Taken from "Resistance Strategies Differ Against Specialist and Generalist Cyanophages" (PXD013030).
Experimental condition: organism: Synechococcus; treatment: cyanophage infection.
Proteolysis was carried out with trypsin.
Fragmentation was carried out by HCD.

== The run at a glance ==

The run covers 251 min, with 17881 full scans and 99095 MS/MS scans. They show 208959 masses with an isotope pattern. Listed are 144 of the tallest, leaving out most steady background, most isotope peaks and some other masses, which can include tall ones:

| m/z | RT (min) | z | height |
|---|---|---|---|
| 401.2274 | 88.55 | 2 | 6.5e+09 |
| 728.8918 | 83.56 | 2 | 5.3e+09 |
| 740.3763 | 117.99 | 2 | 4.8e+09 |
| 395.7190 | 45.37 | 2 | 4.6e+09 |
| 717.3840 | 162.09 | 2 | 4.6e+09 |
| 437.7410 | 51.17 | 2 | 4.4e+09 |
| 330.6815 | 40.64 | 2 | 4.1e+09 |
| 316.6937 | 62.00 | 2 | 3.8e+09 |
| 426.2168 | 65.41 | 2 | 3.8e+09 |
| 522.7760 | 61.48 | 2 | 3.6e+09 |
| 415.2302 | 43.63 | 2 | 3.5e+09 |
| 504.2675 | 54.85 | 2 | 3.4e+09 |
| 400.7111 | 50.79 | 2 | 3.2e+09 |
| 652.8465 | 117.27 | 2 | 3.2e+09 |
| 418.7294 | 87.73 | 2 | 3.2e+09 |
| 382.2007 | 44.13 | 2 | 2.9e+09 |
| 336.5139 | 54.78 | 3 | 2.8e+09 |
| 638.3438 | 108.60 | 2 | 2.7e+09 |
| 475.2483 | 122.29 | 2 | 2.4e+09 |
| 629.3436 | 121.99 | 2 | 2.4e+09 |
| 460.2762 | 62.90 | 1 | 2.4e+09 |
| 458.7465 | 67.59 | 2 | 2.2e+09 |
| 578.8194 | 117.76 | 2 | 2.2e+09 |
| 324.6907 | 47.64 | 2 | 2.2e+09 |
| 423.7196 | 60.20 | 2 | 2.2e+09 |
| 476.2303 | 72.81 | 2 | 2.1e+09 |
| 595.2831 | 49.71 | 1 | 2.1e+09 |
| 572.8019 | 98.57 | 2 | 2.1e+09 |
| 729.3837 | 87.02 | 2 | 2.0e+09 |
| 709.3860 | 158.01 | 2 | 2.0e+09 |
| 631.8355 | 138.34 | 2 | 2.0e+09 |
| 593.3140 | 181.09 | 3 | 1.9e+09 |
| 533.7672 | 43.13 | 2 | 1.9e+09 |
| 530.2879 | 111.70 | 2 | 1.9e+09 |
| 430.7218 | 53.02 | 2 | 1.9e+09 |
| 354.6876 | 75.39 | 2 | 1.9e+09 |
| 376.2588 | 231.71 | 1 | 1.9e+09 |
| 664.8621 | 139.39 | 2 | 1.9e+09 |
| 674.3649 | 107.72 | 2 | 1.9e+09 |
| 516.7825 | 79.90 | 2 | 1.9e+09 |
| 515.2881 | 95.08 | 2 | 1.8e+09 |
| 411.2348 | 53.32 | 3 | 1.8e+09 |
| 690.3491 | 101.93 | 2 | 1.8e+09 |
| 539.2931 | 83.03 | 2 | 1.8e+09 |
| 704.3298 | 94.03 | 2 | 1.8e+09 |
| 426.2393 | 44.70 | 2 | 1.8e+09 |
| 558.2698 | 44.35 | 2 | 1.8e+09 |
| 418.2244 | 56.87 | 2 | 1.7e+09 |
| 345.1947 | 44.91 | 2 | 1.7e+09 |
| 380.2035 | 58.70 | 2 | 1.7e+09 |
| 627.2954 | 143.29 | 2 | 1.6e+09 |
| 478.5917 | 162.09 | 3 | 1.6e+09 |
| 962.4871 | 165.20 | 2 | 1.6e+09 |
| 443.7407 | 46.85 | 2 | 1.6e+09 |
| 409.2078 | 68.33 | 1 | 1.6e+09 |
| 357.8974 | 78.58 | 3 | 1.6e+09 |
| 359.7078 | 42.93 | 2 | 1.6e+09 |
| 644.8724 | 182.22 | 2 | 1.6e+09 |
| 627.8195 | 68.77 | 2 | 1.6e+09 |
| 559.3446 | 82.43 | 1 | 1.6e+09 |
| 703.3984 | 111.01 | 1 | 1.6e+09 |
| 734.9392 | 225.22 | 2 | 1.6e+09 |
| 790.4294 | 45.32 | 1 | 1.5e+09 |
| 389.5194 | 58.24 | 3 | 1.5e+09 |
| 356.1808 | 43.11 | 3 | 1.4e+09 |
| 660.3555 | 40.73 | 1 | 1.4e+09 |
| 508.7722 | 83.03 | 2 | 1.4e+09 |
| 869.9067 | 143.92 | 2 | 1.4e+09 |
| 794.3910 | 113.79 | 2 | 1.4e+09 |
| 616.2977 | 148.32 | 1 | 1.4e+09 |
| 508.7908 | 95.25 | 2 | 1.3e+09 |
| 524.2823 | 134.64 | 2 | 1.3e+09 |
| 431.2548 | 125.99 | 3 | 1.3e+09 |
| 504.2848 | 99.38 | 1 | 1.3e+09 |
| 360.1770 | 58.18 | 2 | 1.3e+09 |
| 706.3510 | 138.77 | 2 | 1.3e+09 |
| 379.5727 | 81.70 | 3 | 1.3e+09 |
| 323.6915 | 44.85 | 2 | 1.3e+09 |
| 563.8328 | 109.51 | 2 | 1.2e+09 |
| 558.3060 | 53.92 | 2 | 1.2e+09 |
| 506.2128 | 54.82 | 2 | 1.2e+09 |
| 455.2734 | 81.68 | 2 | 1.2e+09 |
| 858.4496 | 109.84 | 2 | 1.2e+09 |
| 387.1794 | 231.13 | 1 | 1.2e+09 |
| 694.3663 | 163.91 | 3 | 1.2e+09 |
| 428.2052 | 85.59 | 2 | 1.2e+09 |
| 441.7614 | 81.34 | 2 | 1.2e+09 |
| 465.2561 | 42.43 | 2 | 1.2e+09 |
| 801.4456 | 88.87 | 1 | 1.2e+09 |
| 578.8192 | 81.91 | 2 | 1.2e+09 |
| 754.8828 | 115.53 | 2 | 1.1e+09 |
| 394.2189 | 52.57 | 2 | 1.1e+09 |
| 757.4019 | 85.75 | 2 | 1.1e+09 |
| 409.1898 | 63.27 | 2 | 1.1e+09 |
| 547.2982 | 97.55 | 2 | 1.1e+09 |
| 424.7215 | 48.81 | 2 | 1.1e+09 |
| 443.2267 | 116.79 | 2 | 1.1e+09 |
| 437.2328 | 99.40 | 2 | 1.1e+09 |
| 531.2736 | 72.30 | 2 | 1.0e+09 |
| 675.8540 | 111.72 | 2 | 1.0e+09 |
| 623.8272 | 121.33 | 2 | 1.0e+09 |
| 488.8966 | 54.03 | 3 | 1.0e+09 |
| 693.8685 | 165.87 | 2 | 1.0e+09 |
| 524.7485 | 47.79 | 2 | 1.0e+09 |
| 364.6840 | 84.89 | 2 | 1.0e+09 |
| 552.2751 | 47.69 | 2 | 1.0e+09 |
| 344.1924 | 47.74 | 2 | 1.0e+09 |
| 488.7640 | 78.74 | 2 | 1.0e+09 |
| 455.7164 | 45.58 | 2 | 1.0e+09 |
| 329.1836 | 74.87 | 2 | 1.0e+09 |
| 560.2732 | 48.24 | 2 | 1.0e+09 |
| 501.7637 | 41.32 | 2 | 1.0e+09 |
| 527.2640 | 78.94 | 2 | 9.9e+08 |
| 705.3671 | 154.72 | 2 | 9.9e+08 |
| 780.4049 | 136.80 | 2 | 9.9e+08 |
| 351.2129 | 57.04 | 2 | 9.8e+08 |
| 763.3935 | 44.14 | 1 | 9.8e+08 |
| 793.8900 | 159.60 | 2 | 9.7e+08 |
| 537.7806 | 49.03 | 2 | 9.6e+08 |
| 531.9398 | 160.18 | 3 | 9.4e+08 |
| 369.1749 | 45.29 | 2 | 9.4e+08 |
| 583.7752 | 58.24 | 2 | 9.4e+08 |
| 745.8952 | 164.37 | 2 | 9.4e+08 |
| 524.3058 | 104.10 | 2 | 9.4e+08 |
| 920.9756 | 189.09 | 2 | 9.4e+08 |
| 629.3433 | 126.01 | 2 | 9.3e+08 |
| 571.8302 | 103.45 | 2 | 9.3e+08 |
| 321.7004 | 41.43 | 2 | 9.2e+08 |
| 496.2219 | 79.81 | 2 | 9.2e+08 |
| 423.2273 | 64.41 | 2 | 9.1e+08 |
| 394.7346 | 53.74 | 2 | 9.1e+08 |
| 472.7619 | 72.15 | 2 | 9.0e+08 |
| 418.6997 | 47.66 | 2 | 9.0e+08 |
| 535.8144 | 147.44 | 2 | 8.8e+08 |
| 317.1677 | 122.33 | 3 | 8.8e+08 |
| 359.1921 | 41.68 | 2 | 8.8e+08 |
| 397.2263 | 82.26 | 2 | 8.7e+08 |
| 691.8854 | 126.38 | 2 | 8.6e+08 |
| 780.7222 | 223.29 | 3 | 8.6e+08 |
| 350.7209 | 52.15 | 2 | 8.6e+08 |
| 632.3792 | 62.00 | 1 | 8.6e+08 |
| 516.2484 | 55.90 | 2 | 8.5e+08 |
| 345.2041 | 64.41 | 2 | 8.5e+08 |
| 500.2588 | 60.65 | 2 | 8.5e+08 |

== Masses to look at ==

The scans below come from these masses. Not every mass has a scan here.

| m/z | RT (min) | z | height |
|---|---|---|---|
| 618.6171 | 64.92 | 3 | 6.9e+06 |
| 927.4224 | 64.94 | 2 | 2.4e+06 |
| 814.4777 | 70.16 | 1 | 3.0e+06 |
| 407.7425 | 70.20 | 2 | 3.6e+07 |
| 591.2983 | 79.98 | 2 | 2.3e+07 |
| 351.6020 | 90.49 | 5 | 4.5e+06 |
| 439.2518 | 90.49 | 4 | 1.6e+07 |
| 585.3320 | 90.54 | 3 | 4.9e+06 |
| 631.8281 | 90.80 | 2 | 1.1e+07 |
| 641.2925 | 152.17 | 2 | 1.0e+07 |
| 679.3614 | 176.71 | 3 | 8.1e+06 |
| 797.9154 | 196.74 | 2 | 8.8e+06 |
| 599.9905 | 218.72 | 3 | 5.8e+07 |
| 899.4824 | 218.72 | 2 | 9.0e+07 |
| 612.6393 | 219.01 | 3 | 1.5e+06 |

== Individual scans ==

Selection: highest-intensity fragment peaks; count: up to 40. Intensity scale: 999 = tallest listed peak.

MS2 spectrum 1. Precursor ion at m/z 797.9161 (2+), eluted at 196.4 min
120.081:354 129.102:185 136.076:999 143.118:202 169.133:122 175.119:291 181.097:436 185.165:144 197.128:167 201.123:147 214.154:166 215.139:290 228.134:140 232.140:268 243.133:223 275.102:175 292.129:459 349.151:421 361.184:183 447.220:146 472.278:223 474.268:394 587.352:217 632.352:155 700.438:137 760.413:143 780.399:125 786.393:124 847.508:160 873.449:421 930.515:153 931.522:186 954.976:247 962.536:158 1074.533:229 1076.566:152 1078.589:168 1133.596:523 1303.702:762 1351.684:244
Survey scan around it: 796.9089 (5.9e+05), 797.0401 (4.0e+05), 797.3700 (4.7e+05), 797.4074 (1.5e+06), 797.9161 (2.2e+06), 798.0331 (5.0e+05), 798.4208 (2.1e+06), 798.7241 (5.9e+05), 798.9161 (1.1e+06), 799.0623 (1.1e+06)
Peaks accounted for:
| m/z | ion |
|---|---|
| 120.08 | imm(F) |
| 136.08 | imm(Y) |
| 175.12 | y1 |
| 215.14 | int. LE-CO |
| 228.13 | int. GLG |
| 232.14 | y2 |
| 243.13 | int. LE |
| 275.10 | b2-NH3 |
| 292.13 | b2 |
| 349.15 | b3 |
| 361.18 | y3 |
| 474.27 | y4 |
| 587.35 | y5 |
| 700.44 | y6 |
| 847.51 | y7 |
| 962.54 | y8 |
| 1076.57 | y9 |
| 1133.60 | y10 |
| 1303.70 | y12 |
Peptide: YQGLGNDFLILEGR [99%]

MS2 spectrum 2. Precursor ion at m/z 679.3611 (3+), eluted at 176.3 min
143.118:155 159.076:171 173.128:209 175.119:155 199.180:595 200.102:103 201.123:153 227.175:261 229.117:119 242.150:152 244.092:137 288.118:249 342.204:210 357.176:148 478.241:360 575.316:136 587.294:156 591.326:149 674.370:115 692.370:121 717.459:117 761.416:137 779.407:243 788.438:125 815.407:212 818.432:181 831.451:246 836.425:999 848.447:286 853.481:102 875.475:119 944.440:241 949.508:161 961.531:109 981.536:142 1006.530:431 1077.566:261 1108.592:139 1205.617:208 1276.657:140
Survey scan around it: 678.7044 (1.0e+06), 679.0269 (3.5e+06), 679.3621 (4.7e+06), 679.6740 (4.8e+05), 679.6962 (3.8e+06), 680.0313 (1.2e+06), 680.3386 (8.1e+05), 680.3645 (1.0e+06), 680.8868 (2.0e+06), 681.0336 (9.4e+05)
Peaks accounted for:
| m/z | ion |
|---|---|
| 159.08 | b2 |
| 175.12 | y1 |
| 288.12 | b3 |
| 575.32 | y5 |
| 761.42 | y7 |
| 818.43 | y15^2 |
| 848.45 | y8 |
| 961.53 | y9 |
| 1108.59 | y10 |
Peptide: TGEIGDGK[+57.0215]IFISSVDSVVR [55%]; else TGEIGD[+57.0215]GKIFISSVDSVVR [20%]; else something else [25%]
The doubt is over which residue is modified.

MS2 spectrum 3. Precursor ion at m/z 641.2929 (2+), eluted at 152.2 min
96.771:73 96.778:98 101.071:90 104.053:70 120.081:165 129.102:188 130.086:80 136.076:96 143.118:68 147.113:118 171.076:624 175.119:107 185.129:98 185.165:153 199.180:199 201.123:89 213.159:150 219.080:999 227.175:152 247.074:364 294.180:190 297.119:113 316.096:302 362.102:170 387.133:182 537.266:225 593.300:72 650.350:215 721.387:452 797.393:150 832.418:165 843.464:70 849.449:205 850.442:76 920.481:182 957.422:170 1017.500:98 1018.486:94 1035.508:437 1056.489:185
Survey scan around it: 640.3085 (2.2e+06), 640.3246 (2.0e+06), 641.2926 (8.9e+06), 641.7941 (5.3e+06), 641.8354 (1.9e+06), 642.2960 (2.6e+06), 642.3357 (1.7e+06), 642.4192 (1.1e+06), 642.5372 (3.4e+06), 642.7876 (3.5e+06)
Peaks accounted for:
| m/z | ion |
|---|---|
| 101.07 | imm(Q) |
| 104.05 | imm(M) |
| 120.08 | imm(F) |
| 129.10 | y1-H2O |
| 130.09 | y1-NH3 |
| 147.11 | y1 |
| 185.13 | int. AL |
| 219.08 | a2 |
| 247.07 | b2 |
| 294.18 | y2 |
| 362.10 | b3 |
| 537.27 | y4 |
| 650.35 | y5 |
| 721.39 | y6 |
| 832.42 | y7-NH3 |
| 849.45 | y7 |
| 920.48 | y8 |
| 1017.50 | y9-H2O |
| 1018.49 | y9-NH3 |
| 1035.51 | y9 |
Peptide: DMS[+27.9949]AQALNEFK [90%]

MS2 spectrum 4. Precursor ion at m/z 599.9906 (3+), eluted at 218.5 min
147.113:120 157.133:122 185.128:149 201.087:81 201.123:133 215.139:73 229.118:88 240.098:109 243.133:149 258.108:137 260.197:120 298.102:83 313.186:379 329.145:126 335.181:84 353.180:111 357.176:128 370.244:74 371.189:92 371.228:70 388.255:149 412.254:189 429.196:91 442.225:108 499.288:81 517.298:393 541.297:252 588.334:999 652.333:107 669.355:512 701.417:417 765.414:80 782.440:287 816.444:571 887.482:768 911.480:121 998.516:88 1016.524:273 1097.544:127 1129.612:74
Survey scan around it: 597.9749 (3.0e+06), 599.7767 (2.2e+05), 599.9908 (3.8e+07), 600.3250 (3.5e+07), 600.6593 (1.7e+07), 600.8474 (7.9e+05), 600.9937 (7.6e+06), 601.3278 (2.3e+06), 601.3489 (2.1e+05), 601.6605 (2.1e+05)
Peaks accounted for:
| m/z | ion |
|---|---|
| 147.11 | y1 |
| 157.13 | a2 |
| 185.13 | b2 |
| 201.09 | int. EA |
| 201.12 | int. VE-CO |
| 215.14 | int. LE-CO |
| 229.12 | int. VE |
| 240.10 | int. EQ-H2O |
| 243.13 | int. LE |
| 258.11 | int. EQ |
| 260.20 | y2 |
| 313.19 | b3 |
| 329.15 | int. AEQ |
| 353.18 | int. EQL-H2O |
| 357.18 | int. QVE |
| 370.24 | y3-H2O |
| 371.19 | int. EQL |
| 371.23 | y3-NH3 |
| 388.26 | y3 |
| 412.25 | b4 |
| 429.20 | int. LEAD |
| 499.29 | y4-H2O |
| 517.30 | y4 |
| 541.30 | b5 |
| 588.33 | y5 |
| 652.33 | b6-NH3 |
| 669.36 | b6 |
| 701.42 | y6 |
| 765.41 | b7-NH3 |
| 782.44 | b7 |
| 816.44 | y7 |
| 887.48 | y8 |
| 911.48 | b8 |
| 998.52 | y9-H2O |
| 1016.52 | y9 |
| 1097.54 | b10 |
| 1129.61 | y10 |
Peptide: LAQVEQLEADLAEQLK [99%]

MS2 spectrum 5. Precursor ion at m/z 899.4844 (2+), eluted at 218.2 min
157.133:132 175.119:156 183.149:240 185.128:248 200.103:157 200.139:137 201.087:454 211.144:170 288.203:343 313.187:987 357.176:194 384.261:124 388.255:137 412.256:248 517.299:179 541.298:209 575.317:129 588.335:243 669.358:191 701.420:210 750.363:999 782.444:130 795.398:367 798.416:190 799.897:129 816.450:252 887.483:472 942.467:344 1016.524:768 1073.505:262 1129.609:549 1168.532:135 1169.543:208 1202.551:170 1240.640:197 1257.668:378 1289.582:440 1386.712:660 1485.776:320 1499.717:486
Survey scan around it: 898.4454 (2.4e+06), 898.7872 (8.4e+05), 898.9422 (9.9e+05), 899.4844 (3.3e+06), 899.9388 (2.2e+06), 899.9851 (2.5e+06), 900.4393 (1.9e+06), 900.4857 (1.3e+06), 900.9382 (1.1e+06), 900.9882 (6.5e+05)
The same neutral mass as scan 4, in a different charge state and at about the same time. The peaks in common include scan 4's y3, y4, y5, y6, y7, y8, y9 and y10.
Peaks accounted for:
| m/z | ion |
|---|---|
| 157.13 | a2 |
| 185.13 | b2 |
| 200.10 | int. AQ |
| 201.09 | int. EA |
| 313.19 | b3 |
| 357.18 | int. QVE |
| 384.26 | a4 |
| 388.26 | y3 |
| 412.26 | b4 |
| 517.30 | y4 |
| 541.30 | b5 |
| 588.34 | y5 |
| 669.36 | b6 |
| 701.42 | y6 |
| 782.44 | b7 |
| 798.42 | y14-H2O^2 |
| 816.45 | y7 |
| 887.48 | y8 |
| 1016.52 | y9 |
| 1129.61 | y10 |
| 1240.64 | y11-NH3 |
| 1257.67 | y11 |
| 1386.71 | y12 |
| 1485.78 | y13 |
Peptide: LAQVEQLEADLAEQLK [99%]

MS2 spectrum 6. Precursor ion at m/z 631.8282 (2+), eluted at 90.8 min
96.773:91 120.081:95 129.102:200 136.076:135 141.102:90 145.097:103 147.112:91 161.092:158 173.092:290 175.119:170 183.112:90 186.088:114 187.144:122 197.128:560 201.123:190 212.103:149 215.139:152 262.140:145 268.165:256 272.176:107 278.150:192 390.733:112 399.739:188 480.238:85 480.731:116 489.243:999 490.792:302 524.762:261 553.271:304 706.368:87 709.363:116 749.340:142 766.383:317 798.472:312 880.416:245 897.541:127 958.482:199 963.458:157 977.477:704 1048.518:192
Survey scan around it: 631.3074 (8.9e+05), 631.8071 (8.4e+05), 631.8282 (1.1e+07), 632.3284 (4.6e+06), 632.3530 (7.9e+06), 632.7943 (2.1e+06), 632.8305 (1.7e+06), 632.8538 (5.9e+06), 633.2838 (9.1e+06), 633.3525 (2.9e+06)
Peaks accounted for:
| m/z | ion |
|---|---|
| 136.08 | imm(Y) |
| 145.10 | int. TA-CO |
| 173.09 | int. TA |
| 175.12 | y1 |
| 187.14 | a2 |
| 197.13 | b2-H2O |
| 212.10 | int. PN |
| 215.14 | b2 |
| 268.17 | b3-H2O |
| 480.73 | y9-NH3^2 |
| 489.24 | y9^2 |
| 524.76 | y10^2 |
| 553.27 | y4 |
| 709.36 | y6 |
| 766.38 | y7 |
| 977.48 | y9 |
| 1048.52 | y10 |
Peptide: LTAPNGGVYTNR [99%]

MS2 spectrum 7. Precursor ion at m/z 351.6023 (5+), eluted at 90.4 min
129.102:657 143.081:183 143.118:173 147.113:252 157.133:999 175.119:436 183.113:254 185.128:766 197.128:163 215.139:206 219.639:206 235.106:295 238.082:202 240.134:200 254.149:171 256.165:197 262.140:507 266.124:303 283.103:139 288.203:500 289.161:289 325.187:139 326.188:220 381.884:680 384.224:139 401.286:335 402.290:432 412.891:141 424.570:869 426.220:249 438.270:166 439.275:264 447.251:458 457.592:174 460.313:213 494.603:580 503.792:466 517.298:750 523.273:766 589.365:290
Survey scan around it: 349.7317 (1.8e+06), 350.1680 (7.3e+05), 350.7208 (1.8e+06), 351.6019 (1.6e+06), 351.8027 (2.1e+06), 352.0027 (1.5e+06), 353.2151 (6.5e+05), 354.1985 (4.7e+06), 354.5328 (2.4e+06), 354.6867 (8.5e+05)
Peaks accounted for:
| m/z | ion |
|---|---|
| 143.08 | int. AA |
| 157.13 | a2 |
| 175.12 | y1 |
| 185.13 | b2 |
| 256.17 | b3 |
| 262.14 | y5^2 |
| 266.12 | int. GAH |
| 289.16 | y3 |
| 326.19 | y6^2 |
| 381.88 | y10^3 |
| 384.22 | b4 |
| 424.57 | y12^3 |
| 426.22 | y4 |
| 447.25 | y8^2 |
| 457.59 | y13^3 |
| 503.79 | y9^2 |
| 523.27 | y5 |
Peptide: LAAQVGAHLLEKPHGGR [99%]

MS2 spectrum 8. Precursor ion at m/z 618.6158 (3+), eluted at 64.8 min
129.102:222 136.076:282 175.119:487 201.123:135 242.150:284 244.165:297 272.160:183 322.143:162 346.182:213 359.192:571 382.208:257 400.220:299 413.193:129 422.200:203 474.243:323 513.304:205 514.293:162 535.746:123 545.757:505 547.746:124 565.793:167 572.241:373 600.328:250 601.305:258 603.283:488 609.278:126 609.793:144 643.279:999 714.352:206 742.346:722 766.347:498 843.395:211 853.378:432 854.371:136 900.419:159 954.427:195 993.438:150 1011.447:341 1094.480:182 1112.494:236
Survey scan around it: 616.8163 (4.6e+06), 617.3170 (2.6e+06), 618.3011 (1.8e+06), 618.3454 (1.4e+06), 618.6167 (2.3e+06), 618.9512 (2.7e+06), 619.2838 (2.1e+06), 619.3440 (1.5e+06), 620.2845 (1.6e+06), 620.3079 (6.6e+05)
Peaks accounted for:
| m/z | ion |
|---|---|
| 136.08 | imm(Y) |
| 175.12 | y1 |
| 201.12 | int. VT |
| 272.16 | int. AVT |
| 322.14 | b6^2 |
| 346.18 | y3 |
| 359.19 | int. VTGT |
| 413.19 | b8-H2O^2 |
| 422.20 | b8^2 |
| 474.24 | y4 |
| 535.75 | b11-H2O^2 |
| 547.75 | y10-H2O^2 |
| 572.24 | b5 |
| 603.28 | y5 |
| 643.28 | b6 |
| 714.35 | a7 |
| 742.35 | b7 |
| 766.35 | y6 |
| 843.40 | b8 |
| 853.38 | y7 |
| 900.42 | b9 |
| 954.43 | y8 |
| 993.44 | y9-H2O |
| 1011.45 | y9 |
| 1094.48 | y10-H2O |
| 1112.49 | y10 |
Peptide: RDDQGAVTGTSYEQGNR [99%]

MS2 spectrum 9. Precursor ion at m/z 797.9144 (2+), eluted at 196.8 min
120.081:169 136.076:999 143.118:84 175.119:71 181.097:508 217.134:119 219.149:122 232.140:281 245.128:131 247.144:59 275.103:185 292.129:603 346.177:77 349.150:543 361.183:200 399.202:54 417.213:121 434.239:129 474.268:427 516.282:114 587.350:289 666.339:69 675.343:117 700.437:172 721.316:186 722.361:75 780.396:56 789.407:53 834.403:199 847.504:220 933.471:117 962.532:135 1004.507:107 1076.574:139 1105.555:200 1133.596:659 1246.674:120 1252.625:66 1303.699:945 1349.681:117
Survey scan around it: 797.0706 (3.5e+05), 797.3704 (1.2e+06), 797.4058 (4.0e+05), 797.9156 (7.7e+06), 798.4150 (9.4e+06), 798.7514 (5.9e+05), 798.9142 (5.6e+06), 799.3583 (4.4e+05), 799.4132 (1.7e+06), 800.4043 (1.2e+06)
The same precursor as scan 1 and at about the same time. Shared peaks include scan 1's y4, y5, y6, y7, y8, y9, y10 and y12.
Peaks accounted for:
| m/z | ion |
|---|---|
| 120.08 | imm(F) |
| 136.08 | imm(Y) |
| 175.12 | y1 |
| 232.14 | y2 |
| 275.10 | b2-NH3 |
| 292.13 | b2 |
| 349.15 | b3 |
| 361.18 | y3 |
| 474.27 | y4 |
| 587.35 | y5 |
| 700.44 | y6 |
| 789.41 | parent-NH3^2 |
| 847.50 | y7 |
| 962.53 | y8 |
| 1076.57 | y9 |
| 1133.60 | y10 |
| 1246.67 | y11 |
| 1303.70 | y12 |
Peptide: YQGLGNDFLILEGR [99%]
Another precursor seems to contribute: VFPFTAVIGQEEMK, 2+, precursor 798.41. Ions: b2 247.14, y6 721.32, y7 834.40, y8 933.47, y9 1004.51, y10 1105.56, y11 1252.63, y12 1349.68

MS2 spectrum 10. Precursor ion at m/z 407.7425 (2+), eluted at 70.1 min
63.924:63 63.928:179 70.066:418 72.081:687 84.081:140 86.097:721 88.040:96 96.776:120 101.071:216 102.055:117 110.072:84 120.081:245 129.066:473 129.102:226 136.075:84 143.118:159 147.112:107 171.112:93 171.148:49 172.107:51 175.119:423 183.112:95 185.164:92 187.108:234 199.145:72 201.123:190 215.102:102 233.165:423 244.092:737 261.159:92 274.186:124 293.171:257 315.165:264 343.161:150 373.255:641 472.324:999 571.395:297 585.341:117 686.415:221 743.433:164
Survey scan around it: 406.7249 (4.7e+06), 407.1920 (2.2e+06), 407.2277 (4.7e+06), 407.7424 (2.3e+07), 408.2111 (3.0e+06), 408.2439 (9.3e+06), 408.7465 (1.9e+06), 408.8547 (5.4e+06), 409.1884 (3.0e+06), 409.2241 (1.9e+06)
Peaks accounted for:
| m/z | ion |
|---|---|
| 72.08 | imm(V) |
| 88.04 | imm(D) |
| 101.07 | a2 |
| 129.07 | b2 |
| 171.15 | int. VV-CO |
| 175.12 | y1 |
| 187.11 | int. DV-CO |
| 199.15 | int. VV |
| 215.10 | int. DV |
| 244.09 | b3 |
| 274.19 | y2 |
| 315.17 | a4 |
| 343.16 | b4 |
| 373.26 | y3 |
| 472.32 | y4 |
| 571.40 | y5 |
| 686.42 | y6 |
| 743.43 | y7 |
Peptide: AGDVVVVR [99%]

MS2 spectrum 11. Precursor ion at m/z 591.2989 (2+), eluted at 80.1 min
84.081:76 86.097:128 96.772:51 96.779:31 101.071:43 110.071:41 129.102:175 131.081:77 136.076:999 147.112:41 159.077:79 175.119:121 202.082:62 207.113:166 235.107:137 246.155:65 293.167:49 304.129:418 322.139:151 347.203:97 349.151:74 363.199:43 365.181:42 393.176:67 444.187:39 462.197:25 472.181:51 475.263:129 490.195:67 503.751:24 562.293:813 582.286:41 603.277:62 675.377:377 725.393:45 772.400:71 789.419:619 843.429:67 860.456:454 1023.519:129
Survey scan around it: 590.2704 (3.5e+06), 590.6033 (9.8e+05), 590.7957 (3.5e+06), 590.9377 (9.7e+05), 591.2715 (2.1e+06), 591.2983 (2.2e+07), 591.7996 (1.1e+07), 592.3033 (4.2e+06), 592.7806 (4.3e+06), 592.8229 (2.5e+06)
Peaks accounted for:
| m/z | ion |
|---|---|
| 86.10 | imm(L/I) |
| 101.07 | imm(Q) |
| 131.08 | a2 |
| 136.08 | imm(Y) |
| 159.08 | b2 |
| 175.12 | y1 |
| 207.11 | int. YA-CO |
| 235.11 | int. YA |
| 246.16 | y2 |
| 304.13 | b3-H2O |
| 322.14 | b3 |
| 347.20 | y3 |
| 349.15 | int. YAN |
| 365.18 | a4 |
| 393.18 | b4 |
| 475.26 | y4 |
| 490.20 | b5-NH3 |
| 503.75 | y9-NH3^2 |
| 562.29 | y5 |
| 603.28 | b6-NH3 |
| 675.38 | y6 |
| 772.40 | y7-NH3 |
| 789.42 | y7 |
| 843.43 | y8-NH3 |
| 860.46 | y8 |
| 1023.52 | y9 |
Peptide: GTYANLSQTAR [99%]

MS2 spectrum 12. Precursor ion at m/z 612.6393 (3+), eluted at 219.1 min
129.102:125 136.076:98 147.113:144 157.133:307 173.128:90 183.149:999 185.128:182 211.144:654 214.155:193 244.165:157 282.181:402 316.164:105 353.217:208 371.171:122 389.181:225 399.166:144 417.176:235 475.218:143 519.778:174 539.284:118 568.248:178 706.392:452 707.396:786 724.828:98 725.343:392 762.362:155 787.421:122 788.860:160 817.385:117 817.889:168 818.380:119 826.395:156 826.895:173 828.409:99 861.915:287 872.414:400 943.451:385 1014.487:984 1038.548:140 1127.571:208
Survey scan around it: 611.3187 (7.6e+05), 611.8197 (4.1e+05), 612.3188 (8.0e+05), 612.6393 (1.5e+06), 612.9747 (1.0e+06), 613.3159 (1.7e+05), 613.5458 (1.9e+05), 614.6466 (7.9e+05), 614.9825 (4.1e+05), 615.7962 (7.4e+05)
Peaks accounted for:
| m/z | ion |
|---|---|
| 129.10 | y1-H2O |
| 147.11 | y1 |
| 157.13 | a2 |
| 185.13 | b2 |
| 762.36 | y13^2 |
| 817.39 | y14-H2O^2 |
| 817.89 | y14-NH3^2 |
| 826.40 | y14^2 |
| 826.90 | y14^2 isotope |
| 861.92 | y15^2 |
Peptide: LAQVEQLEADLAEQLK plus a calcium ion in place of two protons (+37.947 Da), site not determined [40%]; else something else [60%]

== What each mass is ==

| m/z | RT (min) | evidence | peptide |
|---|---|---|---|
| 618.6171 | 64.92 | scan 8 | RDDQGAVTGTSYEQGNR |
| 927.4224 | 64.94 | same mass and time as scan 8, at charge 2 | RDDQGAVTGTSYEQGNR |
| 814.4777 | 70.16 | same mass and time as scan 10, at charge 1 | AGDVVVVR |
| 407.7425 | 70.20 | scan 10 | AGDVVVVR |
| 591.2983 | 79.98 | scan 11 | GTYANLSQTAR |
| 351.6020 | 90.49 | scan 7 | LAAQVGAHLLEKPHGGR |
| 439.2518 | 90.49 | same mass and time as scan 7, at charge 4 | LAAQVGAHLLEKPHGGR |
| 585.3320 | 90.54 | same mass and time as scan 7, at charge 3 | LAAQVGAHLLEKPHGGR |
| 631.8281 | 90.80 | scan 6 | LTAPNGGVYTNR |
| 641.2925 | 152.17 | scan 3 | DMS[+27.9949]AQALNEFK |
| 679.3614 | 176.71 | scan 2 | TGEIGDGK[+57.0215]IFISSVDSVVR (uncertain) |
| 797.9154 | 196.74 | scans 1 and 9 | YQGLGNDFLILEGR |
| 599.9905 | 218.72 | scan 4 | LAQVEQLEADLAEQLK |
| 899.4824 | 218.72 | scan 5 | LAQVEQLEADLAEQLK |
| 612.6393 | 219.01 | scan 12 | LAQVEQLEADLAEQLK with a calcium ion in place of two protons (+37.947 Da); the site is not settled (only a guess) |